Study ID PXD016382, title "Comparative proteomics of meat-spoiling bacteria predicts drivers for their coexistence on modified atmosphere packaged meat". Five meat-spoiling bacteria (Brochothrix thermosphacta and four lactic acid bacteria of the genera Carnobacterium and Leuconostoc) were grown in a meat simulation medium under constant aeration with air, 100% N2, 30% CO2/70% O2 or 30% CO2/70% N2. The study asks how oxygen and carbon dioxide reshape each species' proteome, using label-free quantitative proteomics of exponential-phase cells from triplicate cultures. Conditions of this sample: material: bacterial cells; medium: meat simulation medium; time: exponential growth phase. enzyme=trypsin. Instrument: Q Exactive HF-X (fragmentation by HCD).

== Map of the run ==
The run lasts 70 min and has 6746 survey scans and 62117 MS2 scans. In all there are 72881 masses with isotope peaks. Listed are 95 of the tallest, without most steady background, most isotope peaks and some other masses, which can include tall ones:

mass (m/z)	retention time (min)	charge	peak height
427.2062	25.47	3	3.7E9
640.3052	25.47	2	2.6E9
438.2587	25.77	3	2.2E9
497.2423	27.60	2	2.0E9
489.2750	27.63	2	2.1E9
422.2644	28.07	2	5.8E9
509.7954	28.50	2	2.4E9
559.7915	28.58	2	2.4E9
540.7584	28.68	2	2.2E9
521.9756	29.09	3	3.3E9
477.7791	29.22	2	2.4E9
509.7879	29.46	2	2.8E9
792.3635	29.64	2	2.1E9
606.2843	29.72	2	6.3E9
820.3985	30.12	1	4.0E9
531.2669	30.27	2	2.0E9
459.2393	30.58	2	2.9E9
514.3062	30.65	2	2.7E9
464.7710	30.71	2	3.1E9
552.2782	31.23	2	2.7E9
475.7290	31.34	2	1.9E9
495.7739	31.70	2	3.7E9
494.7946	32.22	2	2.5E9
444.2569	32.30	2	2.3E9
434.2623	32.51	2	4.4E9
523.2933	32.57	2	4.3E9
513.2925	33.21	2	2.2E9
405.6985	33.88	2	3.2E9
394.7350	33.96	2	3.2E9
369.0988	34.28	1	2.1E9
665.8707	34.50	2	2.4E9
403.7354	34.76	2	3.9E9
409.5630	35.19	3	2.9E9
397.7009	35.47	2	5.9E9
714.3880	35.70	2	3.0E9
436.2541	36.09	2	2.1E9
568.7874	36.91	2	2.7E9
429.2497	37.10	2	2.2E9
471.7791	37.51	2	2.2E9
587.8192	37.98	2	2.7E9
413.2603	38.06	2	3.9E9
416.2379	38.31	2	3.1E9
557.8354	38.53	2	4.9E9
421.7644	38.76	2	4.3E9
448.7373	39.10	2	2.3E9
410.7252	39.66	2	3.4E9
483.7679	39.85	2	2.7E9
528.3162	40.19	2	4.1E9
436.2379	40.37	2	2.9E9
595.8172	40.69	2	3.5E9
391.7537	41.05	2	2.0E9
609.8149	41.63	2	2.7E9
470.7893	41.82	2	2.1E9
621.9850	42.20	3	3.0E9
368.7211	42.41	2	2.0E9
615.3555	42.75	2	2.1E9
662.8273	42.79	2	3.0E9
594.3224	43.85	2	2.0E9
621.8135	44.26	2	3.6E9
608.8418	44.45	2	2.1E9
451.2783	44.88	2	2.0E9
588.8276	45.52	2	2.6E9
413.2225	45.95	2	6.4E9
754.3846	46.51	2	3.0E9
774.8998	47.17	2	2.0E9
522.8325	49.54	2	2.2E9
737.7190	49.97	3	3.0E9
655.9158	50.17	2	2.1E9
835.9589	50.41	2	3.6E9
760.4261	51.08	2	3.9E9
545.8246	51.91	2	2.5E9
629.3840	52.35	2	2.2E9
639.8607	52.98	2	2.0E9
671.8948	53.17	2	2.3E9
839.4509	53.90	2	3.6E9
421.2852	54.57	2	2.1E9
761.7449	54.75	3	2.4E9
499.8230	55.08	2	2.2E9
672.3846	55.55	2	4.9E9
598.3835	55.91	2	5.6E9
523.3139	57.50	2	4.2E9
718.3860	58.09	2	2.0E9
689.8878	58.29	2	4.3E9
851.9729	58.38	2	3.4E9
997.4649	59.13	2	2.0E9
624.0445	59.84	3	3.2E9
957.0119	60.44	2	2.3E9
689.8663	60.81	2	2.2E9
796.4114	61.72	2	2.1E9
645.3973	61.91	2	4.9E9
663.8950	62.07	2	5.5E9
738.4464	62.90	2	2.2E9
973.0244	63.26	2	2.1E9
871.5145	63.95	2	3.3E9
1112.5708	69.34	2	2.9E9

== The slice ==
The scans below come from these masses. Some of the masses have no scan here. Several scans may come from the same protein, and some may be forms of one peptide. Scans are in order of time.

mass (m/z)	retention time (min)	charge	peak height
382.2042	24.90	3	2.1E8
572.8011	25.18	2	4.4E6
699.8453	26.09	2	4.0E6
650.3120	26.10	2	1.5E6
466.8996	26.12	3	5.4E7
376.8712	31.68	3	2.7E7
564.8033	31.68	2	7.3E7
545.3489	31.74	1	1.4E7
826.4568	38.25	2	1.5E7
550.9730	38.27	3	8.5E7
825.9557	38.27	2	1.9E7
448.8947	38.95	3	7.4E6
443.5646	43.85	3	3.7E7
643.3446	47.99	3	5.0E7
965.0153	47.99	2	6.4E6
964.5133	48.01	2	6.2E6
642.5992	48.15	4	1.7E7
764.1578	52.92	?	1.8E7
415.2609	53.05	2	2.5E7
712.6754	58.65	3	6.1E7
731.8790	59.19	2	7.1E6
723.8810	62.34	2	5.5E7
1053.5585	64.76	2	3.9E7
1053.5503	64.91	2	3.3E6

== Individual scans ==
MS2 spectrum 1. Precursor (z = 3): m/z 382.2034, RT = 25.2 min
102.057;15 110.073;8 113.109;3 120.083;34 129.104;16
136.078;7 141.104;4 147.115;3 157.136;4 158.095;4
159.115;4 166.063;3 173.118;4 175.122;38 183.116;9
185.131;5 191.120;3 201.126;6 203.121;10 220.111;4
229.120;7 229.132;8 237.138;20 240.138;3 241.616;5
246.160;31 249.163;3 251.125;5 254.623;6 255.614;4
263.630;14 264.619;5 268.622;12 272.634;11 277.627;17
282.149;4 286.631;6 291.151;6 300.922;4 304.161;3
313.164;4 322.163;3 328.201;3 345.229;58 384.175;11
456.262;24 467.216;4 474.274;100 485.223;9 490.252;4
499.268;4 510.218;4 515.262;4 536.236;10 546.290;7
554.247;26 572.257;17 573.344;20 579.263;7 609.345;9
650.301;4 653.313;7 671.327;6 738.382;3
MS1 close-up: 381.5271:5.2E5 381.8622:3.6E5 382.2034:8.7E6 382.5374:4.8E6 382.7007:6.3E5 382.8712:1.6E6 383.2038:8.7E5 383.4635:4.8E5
Candidates:
* VHM(+15.99)TSVEVAR [firm, 99%]
Assigned peaks: 474.274 y4; 345.229 y3; 175.122 y1; 246.160 y2; 554.247 b5-H2O; 456.262 y4-H2O; 237.138 b2; 573.344 y5; 277.627 b5-H2O++; 572.257 b5; 102.057 imm E; 384.175 b3; 485.223 b4; 110.073 imm H; 229.132 y2-NH3; 653.313 b6-H2O; 229.120 int. VE; 201.126 int. VE-CO; 286.631 b5++; 671.327 b6; 158.095 y1-NH3; 467.216 b4-H2O; 173.118 y3++; 328.201 y3-NH3

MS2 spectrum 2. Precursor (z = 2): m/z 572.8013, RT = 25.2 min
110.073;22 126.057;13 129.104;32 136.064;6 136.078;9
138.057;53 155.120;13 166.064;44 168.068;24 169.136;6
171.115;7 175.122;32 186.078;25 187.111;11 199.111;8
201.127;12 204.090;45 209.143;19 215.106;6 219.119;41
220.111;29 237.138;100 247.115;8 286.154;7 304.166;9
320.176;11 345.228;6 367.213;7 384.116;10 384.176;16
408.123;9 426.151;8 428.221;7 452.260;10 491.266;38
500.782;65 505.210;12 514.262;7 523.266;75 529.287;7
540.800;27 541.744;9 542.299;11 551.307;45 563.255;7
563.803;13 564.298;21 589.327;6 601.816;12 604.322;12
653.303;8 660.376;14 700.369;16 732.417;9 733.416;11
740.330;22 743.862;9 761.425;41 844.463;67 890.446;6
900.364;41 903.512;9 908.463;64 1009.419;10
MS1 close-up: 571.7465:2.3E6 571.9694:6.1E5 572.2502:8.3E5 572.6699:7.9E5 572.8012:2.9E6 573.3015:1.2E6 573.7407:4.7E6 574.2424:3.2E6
The same neutral mass as scan 1, in a different charge state and at about the same time. The peaks in common include scan 1's b2, b3, y1 and y3.
Candidates:
* VHM(+15.99)TSVEVAR [firm, 99%]
Assigned peaks: 237.138 b2; 523.266 y9++; 844.463 y8-CH4SO; 908.463 y8; 761.425 y7; 491.266 y9-CH4SO++; 175.122 y1; 540.800 precursor-CH4SO++; 110.073 imm H; 209.143 a2; 384.176 b3; 660.376 y6; 320.176 b3-CH4SO; 514.262 y9-H2O++; 345.228 y3; 890.446 y8-H2O

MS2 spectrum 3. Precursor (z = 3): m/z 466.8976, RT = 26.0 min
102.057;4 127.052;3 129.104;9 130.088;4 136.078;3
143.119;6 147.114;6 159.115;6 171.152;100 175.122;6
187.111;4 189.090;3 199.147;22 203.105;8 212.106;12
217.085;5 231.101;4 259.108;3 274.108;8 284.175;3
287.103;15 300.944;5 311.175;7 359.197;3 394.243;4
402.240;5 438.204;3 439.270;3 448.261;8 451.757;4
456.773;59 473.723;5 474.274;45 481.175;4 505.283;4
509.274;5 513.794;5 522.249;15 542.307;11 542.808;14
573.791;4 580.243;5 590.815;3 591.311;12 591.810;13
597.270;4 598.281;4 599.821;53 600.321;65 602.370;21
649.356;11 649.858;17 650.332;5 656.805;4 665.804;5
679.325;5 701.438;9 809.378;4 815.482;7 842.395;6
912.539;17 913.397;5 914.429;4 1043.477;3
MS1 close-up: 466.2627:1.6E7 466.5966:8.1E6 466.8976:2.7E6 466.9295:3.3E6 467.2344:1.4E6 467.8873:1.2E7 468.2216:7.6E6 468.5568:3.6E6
Candidates:
* VSEGIAYEEHHK [good, 90%]
Assigned peaks: 129.104 y1-H2O; 147.114 y1; 842.395 y6; 159.115 a2; 679.325 y5; 187.111 b2; 598.281 y10-NH3++; 102.057 imm E; 130.088 y1-NH3; 136.078 imm Y; 284.175 y2

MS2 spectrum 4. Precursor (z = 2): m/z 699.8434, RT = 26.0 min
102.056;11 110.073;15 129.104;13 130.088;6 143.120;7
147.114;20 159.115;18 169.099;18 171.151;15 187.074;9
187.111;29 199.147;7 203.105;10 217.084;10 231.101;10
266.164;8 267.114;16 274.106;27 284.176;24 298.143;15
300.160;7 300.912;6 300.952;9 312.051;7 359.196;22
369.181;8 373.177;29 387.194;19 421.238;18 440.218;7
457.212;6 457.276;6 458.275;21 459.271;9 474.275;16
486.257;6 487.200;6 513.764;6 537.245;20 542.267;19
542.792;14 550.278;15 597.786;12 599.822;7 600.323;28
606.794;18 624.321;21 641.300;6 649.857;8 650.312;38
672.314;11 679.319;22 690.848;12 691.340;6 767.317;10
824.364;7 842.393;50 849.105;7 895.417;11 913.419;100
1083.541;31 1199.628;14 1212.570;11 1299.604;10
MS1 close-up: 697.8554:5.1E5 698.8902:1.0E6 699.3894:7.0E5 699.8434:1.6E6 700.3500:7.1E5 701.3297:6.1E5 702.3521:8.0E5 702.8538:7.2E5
Same neutral mass as scan 3, at another charge and at about the same time. Recurring here: scan 3's b2, y1, y2, y5 and y6.
Candidates:
* VSEGIAYEEHHK [firm, 99%]
Assigned peaks: 913.419 y7; 842.393 y6; 650.312 y11++; 1083.541 y9; 373.177 b4; 187.111 b2; 274.106 int. SEG; 284.176 y2; 679.319 y5; 147.114 y1; 387.194 int. SEGI; 542.267 y9++; 159.115 a2; 606.794 y10++; 169.099 b2-H2O; 421.238 y3; 267.114 int. EH; 110.073 imm H; 550.278 y4; 298.143 b3-H2O; 129.104 y1-H2O; 690.848 precursor-H2O++; 597.786 y10-H2O++; 102.056 imm E; 895.417 y7-H2O; 1212.570 y10; 1299.604 y11; 217.084 int. SE; 187.074 int. EG; 266.164 y2-H2O; 300.160 int. EGI; 824.364 y6-H2O; 457.212 y7++; 486.257 b5; 513.764 y8++; 130.088 y1-NH3; 641.300 y11-H2O++; 691.340 precursor-NH3++

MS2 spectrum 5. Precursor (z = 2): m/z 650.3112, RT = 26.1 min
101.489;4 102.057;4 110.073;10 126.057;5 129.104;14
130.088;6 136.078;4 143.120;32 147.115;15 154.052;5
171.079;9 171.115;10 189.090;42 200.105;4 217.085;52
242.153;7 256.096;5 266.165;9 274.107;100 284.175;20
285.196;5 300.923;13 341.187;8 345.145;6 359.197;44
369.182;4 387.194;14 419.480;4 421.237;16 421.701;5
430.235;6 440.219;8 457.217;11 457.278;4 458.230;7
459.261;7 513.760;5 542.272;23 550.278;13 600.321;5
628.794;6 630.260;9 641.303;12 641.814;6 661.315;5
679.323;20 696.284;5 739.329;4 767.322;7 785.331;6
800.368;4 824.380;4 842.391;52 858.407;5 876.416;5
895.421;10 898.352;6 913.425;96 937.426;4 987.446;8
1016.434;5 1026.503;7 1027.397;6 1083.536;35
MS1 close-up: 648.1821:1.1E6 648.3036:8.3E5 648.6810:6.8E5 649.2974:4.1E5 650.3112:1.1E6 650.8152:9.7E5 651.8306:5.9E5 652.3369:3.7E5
Against scan 3, this peptide measures about 99.06 Da lighter. The two peak together, so the shorter may have broken off the longer in the ion source. Shared peaks include scan 3's y1, y2, y5 and y6.
Candidates:
* SEGIAYEEHHK [firm, 99%]
Assigned peaks: 274.107 b3; 913.425 y7; 217.085 b2; 842.391 y6; 359.197 a4; 189.090 a2; 1083.536 y9; 143.120 int. GI-CO; 542.272 y9++; 284.175 y2; 679.323 y5; 421.237 y3; 147.115 y1; 129.104 y1-H2O; 387.194 b4; 550.278 y4; 641.303 precursor-H2O++; 457.217 y7++; 895.421 y7-H2O; 110.073 imm H; 171.115 int. GI; 266.165 y2-H2O; 440.219 b5-H2O; 242.153 int. GIA; 458.230 b5; 1026.503 y8; 130.088 y1-NH3; 430.235 a5; 256.096 b3-H2O; 661.315 y5-H2O; 513.760 y8++; 1016.434 b9; 421.701 y6++; 824.380 y6-H2O; 136.078 imm Y; 369.182 b4-H2O; 102.057 imm E

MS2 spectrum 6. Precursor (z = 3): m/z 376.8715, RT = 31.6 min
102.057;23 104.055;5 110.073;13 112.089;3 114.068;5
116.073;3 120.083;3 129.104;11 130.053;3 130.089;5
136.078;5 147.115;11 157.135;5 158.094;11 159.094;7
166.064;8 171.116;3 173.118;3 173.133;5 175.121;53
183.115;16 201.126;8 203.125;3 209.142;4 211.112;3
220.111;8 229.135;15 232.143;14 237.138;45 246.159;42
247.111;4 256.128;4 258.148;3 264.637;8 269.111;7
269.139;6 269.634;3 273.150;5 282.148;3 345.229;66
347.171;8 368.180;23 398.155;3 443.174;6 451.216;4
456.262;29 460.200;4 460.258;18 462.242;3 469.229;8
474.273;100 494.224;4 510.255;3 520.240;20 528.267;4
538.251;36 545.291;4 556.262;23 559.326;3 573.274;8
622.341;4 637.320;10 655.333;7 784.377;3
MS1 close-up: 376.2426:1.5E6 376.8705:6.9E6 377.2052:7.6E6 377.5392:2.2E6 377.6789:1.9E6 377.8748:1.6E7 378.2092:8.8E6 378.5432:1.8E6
Compared with scan 2, the neutral mass is about 16.00 Da lighter. Shared peaks include that scan's b2, y1 and y3. Shifted by that mass: that scan's b3 to 368.180.
Candidates:
* VHMTSVEVAR [firm, 99%]
Assigned peaks: 474.273 y4; 345.229 y3; 175.121 y1; 237.138 b2; 246.159 y2; 538.251 b5-H2O; 456.262 y4-H2O; 556.262 b5; 368.180 b3; 102.057 imm E; 229.135 y2-NH3; 110.073 imm H; 158.094 y1-NH3; 637.320 b6-H2O; 469.229 b4; 269.111 int. HM; 655.333 b6; 104.055 imm M; 451.216 b4-H2O; 528.267 a5; 209.142 a2; 784.377 b7; 173.118 y3++; 171.116 int. VA; 112.089 imm R-NH3

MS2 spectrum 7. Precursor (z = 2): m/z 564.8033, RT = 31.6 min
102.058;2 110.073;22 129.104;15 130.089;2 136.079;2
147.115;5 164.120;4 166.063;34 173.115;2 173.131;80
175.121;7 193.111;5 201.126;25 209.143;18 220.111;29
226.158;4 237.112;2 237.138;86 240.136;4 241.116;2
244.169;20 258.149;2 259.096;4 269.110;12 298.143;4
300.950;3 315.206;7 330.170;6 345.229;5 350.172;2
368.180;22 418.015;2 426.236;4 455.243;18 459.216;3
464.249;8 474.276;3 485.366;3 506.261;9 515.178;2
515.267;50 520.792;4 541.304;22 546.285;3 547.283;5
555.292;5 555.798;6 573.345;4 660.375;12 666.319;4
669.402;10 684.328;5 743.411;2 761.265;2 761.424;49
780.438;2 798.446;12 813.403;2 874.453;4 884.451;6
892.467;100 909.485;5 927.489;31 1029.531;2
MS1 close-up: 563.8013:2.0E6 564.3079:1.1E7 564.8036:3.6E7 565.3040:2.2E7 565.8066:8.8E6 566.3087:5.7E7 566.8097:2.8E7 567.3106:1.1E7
The same neutral mass as scan 6, in a different charge state and at about the same time. The peaks in common include that scan's b2, b3, y1, y3 and y4.
Candidates:
* VHMTSVEVAR [firm, 99%]
Assigned peaks: 892.467 y8; 237.138 b2; 515.267 y9++; 761.424 y7; 368.180 b3; 110.073 imm H; 209.143 a2; 269.110 int. HM; 660.375 y6; 506.261 y9-H2O++; 175.121 y1; 555.798 precursor-H2O++; 345.229 y3; 874.453 y8-H2O; 573.345 y5; 474.276 y4; 350.172 b3-H2O; 241.116 int. HM-CO; 743.411 y7-H2O; 102.058 imm E; 1029.531 y9

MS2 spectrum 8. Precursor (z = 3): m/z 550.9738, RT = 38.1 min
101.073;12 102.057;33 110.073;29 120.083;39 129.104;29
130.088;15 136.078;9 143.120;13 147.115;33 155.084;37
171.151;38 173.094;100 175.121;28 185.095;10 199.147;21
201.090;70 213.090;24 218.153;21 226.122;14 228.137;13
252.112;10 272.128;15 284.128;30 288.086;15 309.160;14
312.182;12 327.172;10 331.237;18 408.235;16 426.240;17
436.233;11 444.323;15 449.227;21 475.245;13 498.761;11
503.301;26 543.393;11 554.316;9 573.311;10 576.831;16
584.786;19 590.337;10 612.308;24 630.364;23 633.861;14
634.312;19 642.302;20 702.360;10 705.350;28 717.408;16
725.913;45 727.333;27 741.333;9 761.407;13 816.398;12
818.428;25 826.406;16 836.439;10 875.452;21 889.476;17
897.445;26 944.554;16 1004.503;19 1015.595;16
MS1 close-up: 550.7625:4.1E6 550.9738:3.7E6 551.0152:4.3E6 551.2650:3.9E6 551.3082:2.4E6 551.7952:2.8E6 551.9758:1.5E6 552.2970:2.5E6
Candidates:
* AEAINHAGNTEVLLAK [firm, 99%]
Assigned peaks: 173.094 a2; 201.090 b2; 725.913 y14++; 147.115 y1; 102.057 imm E; 129.104 y1-H2O; 110.073 imm H; 218.153 y2; 331.237 y3; 944.554 y9; 576.831 y11++; 1015.595 y10; 717.408 y14-NH3++; 444.323 y4; 130.088 y1-NH3; 272.128 b3; 543.393 y5; 436.233 int. AINH

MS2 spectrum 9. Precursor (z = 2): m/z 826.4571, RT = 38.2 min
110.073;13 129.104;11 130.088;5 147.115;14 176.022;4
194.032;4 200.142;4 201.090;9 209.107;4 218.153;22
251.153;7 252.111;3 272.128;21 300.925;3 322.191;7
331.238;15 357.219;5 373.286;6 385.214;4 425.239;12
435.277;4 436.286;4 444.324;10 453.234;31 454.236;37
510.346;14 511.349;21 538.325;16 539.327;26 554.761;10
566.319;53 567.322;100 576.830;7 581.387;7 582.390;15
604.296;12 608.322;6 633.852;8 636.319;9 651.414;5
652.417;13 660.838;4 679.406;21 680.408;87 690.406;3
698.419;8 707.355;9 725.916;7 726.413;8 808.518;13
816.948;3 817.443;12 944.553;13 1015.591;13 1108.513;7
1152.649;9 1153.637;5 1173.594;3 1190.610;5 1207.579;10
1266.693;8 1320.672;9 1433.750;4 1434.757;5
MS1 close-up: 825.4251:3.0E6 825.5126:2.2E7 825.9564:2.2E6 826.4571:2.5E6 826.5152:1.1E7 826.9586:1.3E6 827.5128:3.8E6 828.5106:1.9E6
Candidates:
* AEAINHAGNTEVLLAK at M+1 [firm, 99%]
Assigned peaks: 218.153 y2; 272.128 b3; 331.238 y3; 147.115 y1; 110.073 imm H; 944.553 y9; 1015.591 y10; 817.443 precursor-NH3++; 604.296 b12++; 129.104 y1-H2O; 444.324 y4; 1207.579 b12; 554.761 b11++; 707.355 b7; 201.090 b2; 1320.672 b13; 1152.649 y11; 636.319 b6; 633.852 y12++; 726.413 y14++ isotope; 1266.693 y12; 725.916 y14++; 576.830 y11++; 1108.513 b11; 608.322 a6; 130.088 y1-NH3; 357.219 a4; 1434.757 b14 isotope; 1433.750 b14; 385.214 b4; 200.142 y2-H2O; 660.838 b13++; 816.948 precursor-H2O++

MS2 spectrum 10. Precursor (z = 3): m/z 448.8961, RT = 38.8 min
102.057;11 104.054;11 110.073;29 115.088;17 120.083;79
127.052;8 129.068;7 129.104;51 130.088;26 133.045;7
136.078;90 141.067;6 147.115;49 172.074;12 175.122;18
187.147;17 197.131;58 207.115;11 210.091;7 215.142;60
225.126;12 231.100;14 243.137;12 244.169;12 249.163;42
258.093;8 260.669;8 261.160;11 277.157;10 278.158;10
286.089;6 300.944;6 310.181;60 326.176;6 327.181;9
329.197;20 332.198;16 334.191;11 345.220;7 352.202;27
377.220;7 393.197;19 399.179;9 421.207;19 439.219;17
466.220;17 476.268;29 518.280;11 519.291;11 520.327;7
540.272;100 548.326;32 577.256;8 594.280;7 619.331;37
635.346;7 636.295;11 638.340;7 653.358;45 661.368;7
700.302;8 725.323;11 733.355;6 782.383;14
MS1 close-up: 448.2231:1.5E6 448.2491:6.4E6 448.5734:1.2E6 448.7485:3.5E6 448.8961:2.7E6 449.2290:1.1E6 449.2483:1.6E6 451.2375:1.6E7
Candidates:
* TLHPVPC(+57.02)FAM(+15.99)R [firm, 99%]
Assigned peaks: 540.272 y4; 120.083 imm F; 215.142 b2; 197.131 b2-H2O; 548.326 b5; 110.073 imm H; 476.268 y4-CH4SO; 352.202 b3; 329.197 y3-CH4SO; 393.197 y3; 175.122 y1; 187.147 a2; 334.191 b3-H2O; 104.054 imm M; 399.179 y6++; 700.302 y5; 133.045 imm C(cam); 520.327 a5; 733.355 y6-CH4SO

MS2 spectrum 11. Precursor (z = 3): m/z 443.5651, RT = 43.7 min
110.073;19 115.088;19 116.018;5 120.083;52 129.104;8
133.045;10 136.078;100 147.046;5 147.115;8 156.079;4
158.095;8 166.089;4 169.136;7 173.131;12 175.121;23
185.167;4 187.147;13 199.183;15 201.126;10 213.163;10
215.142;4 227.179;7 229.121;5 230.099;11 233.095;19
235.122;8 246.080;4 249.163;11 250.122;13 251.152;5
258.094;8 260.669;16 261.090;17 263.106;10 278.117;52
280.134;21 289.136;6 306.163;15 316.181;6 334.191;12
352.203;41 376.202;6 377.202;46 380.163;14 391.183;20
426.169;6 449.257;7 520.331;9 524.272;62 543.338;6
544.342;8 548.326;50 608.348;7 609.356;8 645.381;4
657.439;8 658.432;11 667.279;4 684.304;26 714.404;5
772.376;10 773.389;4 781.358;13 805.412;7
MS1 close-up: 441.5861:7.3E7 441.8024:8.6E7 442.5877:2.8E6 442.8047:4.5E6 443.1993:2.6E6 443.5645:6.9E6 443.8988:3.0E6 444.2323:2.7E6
Compared with scan 10, the neutral mass is about 15.99 Da lighter. Shared peaks include that scan's b2, b3, b5 and y1. Moved by the same mass, divided by the ion's charge: scan 10's y3 to 377.202, y4 to 524.272, y5 to 684.304, y6++ to 391.183.
Candidates:
* TLHPVPC(+57.02)FAMR [firm, 99%]
Assigned peaks: 524.272 y4; 120.083 imm F; 548.326 b5; 377.202 y3; 352.203 b3; 684.304 y5; 175.121 y1; 391.183 y6++; 110.073 imm H; 306.163 y2; 781.358 y6; 187.147 a2; 334.191 b3-H2O; 230.099 int. PC(+57.02)-CO; 133.045 imm C(cam); 520.331 a5; 235.122 int. HP; 158.095 y1-NH3; 258.094 int. PC(+57.02); 805.412 b7; 449.257 b4; 289.136 y2-NH3; 251.152 int. LH; 645.381 b6; 215.142 b2; 667.279 y5-NH3

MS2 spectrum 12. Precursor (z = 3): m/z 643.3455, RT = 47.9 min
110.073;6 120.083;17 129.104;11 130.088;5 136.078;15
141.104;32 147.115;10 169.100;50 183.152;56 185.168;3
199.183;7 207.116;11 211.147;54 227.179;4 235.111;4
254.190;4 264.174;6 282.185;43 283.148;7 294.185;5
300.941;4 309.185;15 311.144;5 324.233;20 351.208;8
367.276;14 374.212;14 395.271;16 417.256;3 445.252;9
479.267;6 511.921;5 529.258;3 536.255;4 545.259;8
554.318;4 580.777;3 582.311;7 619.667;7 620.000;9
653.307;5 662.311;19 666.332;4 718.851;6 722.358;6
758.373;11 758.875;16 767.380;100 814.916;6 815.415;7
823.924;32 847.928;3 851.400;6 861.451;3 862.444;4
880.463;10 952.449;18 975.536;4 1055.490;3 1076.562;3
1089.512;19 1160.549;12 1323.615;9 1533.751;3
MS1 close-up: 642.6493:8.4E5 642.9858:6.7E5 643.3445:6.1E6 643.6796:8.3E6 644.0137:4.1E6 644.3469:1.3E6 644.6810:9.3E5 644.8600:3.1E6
Candidates:
* APILPIYAHTENEQGFK [firm, 99%]
Assigned peaks: 767.380 y13++; 183.152 int. PI-CO; 211.147 int. PI; 169.100 b2; 282.185 b3; 141.104 a2; 823.924 y14++; 324.233 int. PIL; 662.311 y11++; 1089.512 y9; 952.449 y8; 120.083 imm F; 758.875 y13-H2O++ isotope; 395.271 b4; 136.078 imm Y; 367.276 a4; 374.212 int. PIY; 1160.549 y10; 758.373 y13-H2O++; 207.116 int. YA-CO; 129.104 y1-H2O; 147.115 y1; 880.463 y15++; 1323.615 y11; 445.252 int. PIYA; 620.000 y16+++ isotope; 545.259 y9++; 351.208 y3; 815.415 y14-NH3++; 582.311 int. PIYAH; 619.667 y16+++; 199.183 int. IL-CO; 718.851 y12++; 851.400 y7; 110.073 imm H; 479.267 y4; 722.358 y6; 264.174 b3-H2O; 814.916 y14-H2O++; 294.185 y2; 653.307 y11-H2O++; 130.088 y1-NH3; 254.190 a3; 227.179 int. IL; 536.255 y9-H2O++; 235.111 int. YA; 1533.751 y13; 580.777 y10++

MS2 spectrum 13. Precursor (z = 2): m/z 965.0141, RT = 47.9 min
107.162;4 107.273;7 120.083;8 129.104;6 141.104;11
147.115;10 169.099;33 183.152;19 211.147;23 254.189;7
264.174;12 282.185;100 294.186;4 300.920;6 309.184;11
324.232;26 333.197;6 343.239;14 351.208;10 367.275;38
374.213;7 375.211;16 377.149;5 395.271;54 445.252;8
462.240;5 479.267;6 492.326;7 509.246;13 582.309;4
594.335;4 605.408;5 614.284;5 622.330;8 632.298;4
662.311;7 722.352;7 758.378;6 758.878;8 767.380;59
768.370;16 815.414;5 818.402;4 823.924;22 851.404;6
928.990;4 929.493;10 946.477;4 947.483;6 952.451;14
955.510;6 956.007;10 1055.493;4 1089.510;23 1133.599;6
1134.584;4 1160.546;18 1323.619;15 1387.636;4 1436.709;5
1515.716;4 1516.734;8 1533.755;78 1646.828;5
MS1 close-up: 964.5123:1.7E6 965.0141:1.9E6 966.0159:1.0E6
Candidates:
* APILPIYAHTENEQGFK at M+1 [firm, 99%]
Assigned peaks: 282.185 b3; 1533.755 y13; 767.380 y13++; 395.271 b4; 367.275 a4; 169.099 b2; 324.232 int. PIL; 1089.510 y9; 211.147 int. PI; 823.924 y14++; 183.152 int. PI-CO; 1160.546 y10; 1323.619 y11; 952.451 y8; 264.174 b3-H2O; 141.104 a2; 956.007 precursor-NH3++; 351.208 y3; 929.493 y16++ isotope; 147.115 y1; 445.252 int. PIYA; 120.083 imm F; 758.878 y13-H2O++ isotope; 1516.734 y13-NH3; 722.352 y6; 662.311 y11++; 254.189 a3; 374.213 int. PIY; 492.326 b5; 758.378 y13-H2O++; 333.197 y3-H2O; 955.510 precursor-H2O++; 851.404 y7; 129.104 y1-H2O; 479.267 y4; 462.240 y4-NH3; 1436.709 y12; 1646.828 y14; 815.414 y14-NH3++; 605.408 b6; 294.186 y2; 928.990 y16++; 582.309 int. PIYAH

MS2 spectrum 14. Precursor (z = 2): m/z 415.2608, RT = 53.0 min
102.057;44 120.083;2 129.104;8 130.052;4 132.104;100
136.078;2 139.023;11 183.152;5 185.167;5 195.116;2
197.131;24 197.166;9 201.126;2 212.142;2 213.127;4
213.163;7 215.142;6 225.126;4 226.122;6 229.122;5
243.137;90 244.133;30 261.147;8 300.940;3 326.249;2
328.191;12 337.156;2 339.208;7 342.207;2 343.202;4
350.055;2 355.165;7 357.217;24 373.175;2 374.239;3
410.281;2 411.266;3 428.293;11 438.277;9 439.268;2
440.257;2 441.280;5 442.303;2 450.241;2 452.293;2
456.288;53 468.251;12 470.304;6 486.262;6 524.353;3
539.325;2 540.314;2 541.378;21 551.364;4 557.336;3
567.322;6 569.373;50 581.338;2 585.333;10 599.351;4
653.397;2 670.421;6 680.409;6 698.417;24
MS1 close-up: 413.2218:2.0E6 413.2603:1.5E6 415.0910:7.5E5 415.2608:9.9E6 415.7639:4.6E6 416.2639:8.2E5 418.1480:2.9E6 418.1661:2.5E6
Candidates:
* KDLVIEL [fair, 80%]
Assigned peaks: 132.104 y1; 243.137 y2-H2O; 456.288 b4; 569.373 b5; 102.057 imm E; 244.133 b2; 698.417 b6; 357.217 b3; 541.378 a5; 328.191 int. DLV; 428.293 a4; 438.277 b4-H2O; 261.147 y2; 339.208 b3-H2O; 213.163 int. LV; 670.421 a6; 680.409 b6-H2O; 226.122 b2-H2O; 185.167 int. LV-CO; 229.122 int. DL; 441.280 int. DLVI; 551.364 b5-H2O; 342.207 int. VIE; 201.126 int. DL-CO; 326.249 int. LVI

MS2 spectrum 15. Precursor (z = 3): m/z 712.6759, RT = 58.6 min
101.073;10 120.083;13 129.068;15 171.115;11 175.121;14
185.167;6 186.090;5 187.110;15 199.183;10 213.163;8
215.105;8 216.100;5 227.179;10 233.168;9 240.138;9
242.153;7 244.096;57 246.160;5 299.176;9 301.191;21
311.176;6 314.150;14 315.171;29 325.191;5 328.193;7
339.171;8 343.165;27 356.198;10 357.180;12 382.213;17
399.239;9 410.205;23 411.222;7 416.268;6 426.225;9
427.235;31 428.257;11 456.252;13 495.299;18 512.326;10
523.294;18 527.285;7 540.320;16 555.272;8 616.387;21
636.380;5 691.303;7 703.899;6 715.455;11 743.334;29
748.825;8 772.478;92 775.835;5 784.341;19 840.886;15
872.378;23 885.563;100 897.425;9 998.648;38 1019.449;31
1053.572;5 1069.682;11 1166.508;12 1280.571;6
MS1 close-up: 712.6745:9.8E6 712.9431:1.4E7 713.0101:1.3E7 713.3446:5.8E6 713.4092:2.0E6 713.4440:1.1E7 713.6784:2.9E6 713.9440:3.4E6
Candidates:
* GADVLLADTNFFEGMENHR [firm, 99%]
Assigned peaks: 244.096 b3; 1019.449 y8; 315.171 a4; 743.334 y6; 343.165 b4; 872.378 y7; 784.341 y13++; 129.068 b2; 840.886 y14++; 175.121 y1; 120.083 imm F; 456.252 b5; 1166.508 y9; 428.257 a5; 101.073 a2; 426.225 y3; 897.425 y15++; 555.272 y4; 748.825 y12++; 691.303 y11++; 328.193 int. DVL; 1280.571 y10; 775.835 y13-NH3++; 216.100 a3
Apparently also in the isolation window: LGANAILGVSIAVAR/2 at m/z 712.94, with 171.115 b2; 242.153 b3; 246.160 y2; 356.198 b4; 416.268 y4; 427.235 b5; 540.320 b6; 616.387 y6; 715.455 y7; 772.478 y8; 885.563 y9; 998.648 y10; 1069.682 y11

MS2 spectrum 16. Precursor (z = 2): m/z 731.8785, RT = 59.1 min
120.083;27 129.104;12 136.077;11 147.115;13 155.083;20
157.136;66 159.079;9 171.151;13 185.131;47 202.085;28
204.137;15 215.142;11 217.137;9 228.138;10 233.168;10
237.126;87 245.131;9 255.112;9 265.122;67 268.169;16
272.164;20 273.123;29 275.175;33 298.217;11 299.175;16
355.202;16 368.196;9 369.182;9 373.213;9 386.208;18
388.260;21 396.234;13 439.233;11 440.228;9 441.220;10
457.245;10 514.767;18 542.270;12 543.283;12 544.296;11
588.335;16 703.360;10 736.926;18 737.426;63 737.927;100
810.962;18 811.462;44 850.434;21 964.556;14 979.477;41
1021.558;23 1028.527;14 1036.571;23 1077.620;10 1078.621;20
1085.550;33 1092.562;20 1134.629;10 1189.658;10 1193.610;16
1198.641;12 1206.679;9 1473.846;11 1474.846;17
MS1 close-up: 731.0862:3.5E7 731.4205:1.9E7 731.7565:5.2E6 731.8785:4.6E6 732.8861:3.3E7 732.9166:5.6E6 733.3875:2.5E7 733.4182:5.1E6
Candidates:
* TYIGPFEITFM(+15.99)K [firm, 99%]
Assigned peaks: 237.126 a2; 265.122 b2; 1085.550 y9; 120.083 imm F; 514.767 y8++; 268.169 int. IGP; 1028.527 y8; 147.115 y1; 543.283 y9++; 129.104 y1-H2O; 1198.641 y10; 542.270 y4; 136.077 imm Y; 441.220 y3; 1134.629 y10-CH4SO
Apparently also in the isolation window: ALNSAIFPGIQGGPLEHVIAGK/3 at m/z 730.42, with 185.131 b2; 204.137 y2; 275.175 y3; 299.175 b3; 386.208 b4; 388.260 y4; 457.245 b5; 1077.620 y11

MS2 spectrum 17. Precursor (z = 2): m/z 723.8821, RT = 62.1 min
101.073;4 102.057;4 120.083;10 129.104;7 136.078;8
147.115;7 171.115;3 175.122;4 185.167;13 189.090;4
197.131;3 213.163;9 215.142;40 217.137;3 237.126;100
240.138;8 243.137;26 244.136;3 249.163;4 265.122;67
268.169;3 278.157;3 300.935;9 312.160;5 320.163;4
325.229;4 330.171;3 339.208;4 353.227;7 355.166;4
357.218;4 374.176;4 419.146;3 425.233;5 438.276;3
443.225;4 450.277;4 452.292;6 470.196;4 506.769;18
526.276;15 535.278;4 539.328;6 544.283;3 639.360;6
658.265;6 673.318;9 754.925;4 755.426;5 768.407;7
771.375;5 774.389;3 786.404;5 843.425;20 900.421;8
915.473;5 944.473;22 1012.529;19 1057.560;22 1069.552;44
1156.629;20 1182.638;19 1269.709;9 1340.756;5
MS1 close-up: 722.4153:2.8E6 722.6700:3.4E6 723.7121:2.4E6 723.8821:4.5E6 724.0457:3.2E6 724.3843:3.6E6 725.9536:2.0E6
Relative to scan 16, this peptide measures about 15.99 Da lighter. Shared peaks include that scan's b2 and y1. Shifted by that mass, divided by the ion's charge: scan 16's y4 to 526.276, y8 to 1012.529, y8++ to 506.769, y9 to 1069.552, y9++ to 535.278.
Candidates:
* TYIGPFEITFMK [firm, 99%]
Assigned peaks: 237.126 a2; 265.122 b2; 1069.552 y9; 215.142 int. IT; 1012.529 y8; 1182.638 y10; 506.769 y8++; 526.276 y4; 120.083 imm F; 136.078 imm Y; 147.115 y1; 129.104 y1-H2O; 768.407 y6; 639.360 y5; 915.473 y7; 535.278 y9++; 102.057 imm E; 374.176 int. PFE; 197.131 int. IT-H2O; 171.115 int. IG; 268.169 int. IGP; 278.157 y2
Apparently also in the isolation window: IESTDDPAAIVLTGITEHMR/3 at m/z 723.71, with 175.122 y1; 243.137 b2; 330.171 b3; 443.225 y3; 673.318 y5; 786.404 y6; 843.425 y7; 944.473 y8; 1057.560 y9; 1156.629 y10; 1269.709 y11; 1340.756 y12

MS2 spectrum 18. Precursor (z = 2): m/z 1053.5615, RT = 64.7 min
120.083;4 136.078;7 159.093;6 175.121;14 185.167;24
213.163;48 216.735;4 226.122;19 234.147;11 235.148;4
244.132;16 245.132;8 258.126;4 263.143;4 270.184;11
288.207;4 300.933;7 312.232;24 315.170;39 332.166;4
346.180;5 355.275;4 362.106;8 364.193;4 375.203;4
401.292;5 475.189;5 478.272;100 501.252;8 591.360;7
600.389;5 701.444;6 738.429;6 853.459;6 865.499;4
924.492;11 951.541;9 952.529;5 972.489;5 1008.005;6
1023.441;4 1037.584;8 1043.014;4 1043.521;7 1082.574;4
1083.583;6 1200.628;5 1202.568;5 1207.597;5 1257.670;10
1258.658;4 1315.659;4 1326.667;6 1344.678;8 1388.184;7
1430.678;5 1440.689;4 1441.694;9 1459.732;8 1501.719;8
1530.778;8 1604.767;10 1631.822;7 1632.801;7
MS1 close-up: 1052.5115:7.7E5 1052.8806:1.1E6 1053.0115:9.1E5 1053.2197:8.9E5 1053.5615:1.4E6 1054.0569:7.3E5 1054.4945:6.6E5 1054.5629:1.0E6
Candidates:
* VLVYTADSGYLADFIPFSK [firm, 99%]
Assigned peaks: 478.272 y4; 213.163 b2; 185.167 a2; 312.232 b3; 234.147 y2; 924.492 y8; 1257.670 y11; 1037.584 y9; 1459.732 y13; 1530.778 y14; 245.132 int. PF; 591.360 y5; 1631.822 y15; 136.078 imm Y; 738.429 y6; 853.459 y7; 1200.628 y10; 235.148 int. VY-CO; 263.143 int. VY; 364.193 y3-NH3; 120.083 imm F; 332.166 int. PFS

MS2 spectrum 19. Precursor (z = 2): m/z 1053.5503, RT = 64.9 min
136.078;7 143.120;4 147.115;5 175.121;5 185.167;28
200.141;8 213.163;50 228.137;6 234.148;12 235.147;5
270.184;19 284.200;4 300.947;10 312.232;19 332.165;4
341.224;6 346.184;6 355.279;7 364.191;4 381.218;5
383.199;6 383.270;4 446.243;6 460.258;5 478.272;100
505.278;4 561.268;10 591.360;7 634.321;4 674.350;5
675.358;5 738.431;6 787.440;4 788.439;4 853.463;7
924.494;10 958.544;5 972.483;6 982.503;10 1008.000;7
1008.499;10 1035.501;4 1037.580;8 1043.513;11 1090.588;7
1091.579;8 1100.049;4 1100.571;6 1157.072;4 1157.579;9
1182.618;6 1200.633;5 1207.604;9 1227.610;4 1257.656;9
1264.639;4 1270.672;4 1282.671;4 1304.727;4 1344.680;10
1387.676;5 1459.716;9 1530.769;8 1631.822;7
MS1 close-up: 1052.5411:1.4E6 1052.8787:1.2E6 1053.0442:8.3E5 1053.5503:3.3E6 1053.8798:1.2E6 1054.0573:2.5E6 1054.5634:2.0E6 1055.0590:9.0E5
Same precursor as scan 18 and at about the same time. Shared peaks include scan 18's y5, y6, y7, y8, y9, y13, y14 and y15.
Candidates:
* VLVYTADSGYLADFIPFSK [good, 90%]
Assigned peaks: 478.272 y4; 213.163 b2; 185.167 a2; 312.232 b3; 234.148 y2; 924.494 y8; 1459.716 y13; 1530.769 y14; 1037.580 y9; 1631.822 y15; 591.360 y5; 853.463 y7; 136.078 imm Y; 1182.618 b11; 738.431 y6; 381.218 y3; 460.258 y4-H2O; 147.115 y1; 332.165 int. PFS; 364.191 y3-NH3

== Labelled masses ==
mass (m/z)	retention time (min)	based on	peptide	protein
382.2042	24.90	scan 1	VHM(+15.99)TSVEVAR	MBL fold metallo-hydrolase (A0A2R7ZZD3)
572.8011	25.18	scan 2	VHM(+15.99)TSVEVAR	MBL fold metallo-hydrolase (A0A2R7ZZD3)
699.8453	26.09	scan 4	VSEGIAYEEHHK	MBL fold metallo-hydrolase (A0A2R7ZZD3)
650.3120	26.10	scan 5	SEGIAYEEHHK	MBL fold metallo-hydrolase (A0A2R7ZZD3)
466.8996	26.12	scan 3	VSEGIAYEEHHK	MBL fold metallo-hydrolase (A0A2R7ZZD3)
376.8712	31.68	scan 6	VHMTSVEVAR	MBL fold metallo-hydrolase (A0A2R7ZZD3)
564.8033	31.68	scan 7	VHMTSVEVAR	MBL fold metallo-hydrolase (A0A2R7ZZD3)
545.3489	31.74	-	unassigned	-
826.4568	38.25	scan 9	AEAINHAGNTEVLLAK at M+1	MBL fold metallo-hydrolase (A0A2R7ZZD3)
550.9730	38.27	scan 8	AEAINHAGNTEVLLAK	MBL fold metallo-hydrolase (A0A2R7ZZD3)
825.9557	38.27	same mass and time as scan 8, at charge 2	AEAINHAGNTEVLLAK	MBL fold metallo-hydrolase (A0A2R7ZZD3)
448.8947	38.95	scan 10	TLHPVPC(+57.02)FAM(+15.99)R	MBL fold metallo-hydrolase (A0A2R7ZZD3)
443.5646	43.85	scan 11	TLHPVPC(+57.02)FAMR	MBL fold metallo-hydrolase (A0A2R7ZZD3)
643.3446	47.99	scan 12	APILPIYAHTENEQGFK	MBL fold metallo-hydrolase (A0A2R7ZZD3)
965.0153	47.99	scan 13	APILPIYAHTENEQGFK at M+1	MBL fold metallo-hydrolase (A0A2R7ZZD3)
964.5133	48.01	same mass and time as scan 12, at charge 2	APILPIYAHTENEQGFK	MBL fold metallo-hydrolase (A0A2R7ZZD3)
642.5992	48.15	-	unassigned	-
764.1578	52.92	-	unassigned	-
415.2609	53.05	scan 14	KDLVIEL (uncertain)	MBL fold metallo-hydrolase (A0A2R7ZZD3), if the peptide is right
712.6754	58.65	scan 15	GADVLLADTNFFEGMENHR	MBL fold metallo-hydrolase (A0A2R7ZZD3)
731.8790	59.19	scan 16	TYIGPFEITFM(+15.99)K	MBL fold metallo-hydrolase (A0A2R7ZZD3)
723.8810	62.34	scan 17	TYIGPFEITFMK	MBL fold metallo-hydrolase (A0A2R7ZZD3)
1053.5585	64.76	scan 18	VLVYTADSGYLADFIPFSK	MBL fold metallo-hydrolase (A0A2R7ZZD3)
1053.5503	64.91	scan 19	VLVYTADSGYLADFIPFSK	MBL fold metallo-hydrolase (A0A2R7ZZD3)

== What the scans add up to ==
- Scans 1, 2, 3, 4, 5, 6, 7, 8, 9, 10, 11, 12, 13, 15, 16, 17, 18 and 19: 9 peptides of MBL fold metallo-hydrolase (CKN69_08195, A0A2R7ZZD3). These scans cover residues 87-103, 110-144, 153-200 and 226-241 of its 248 residues. Scan 14 may belong here too.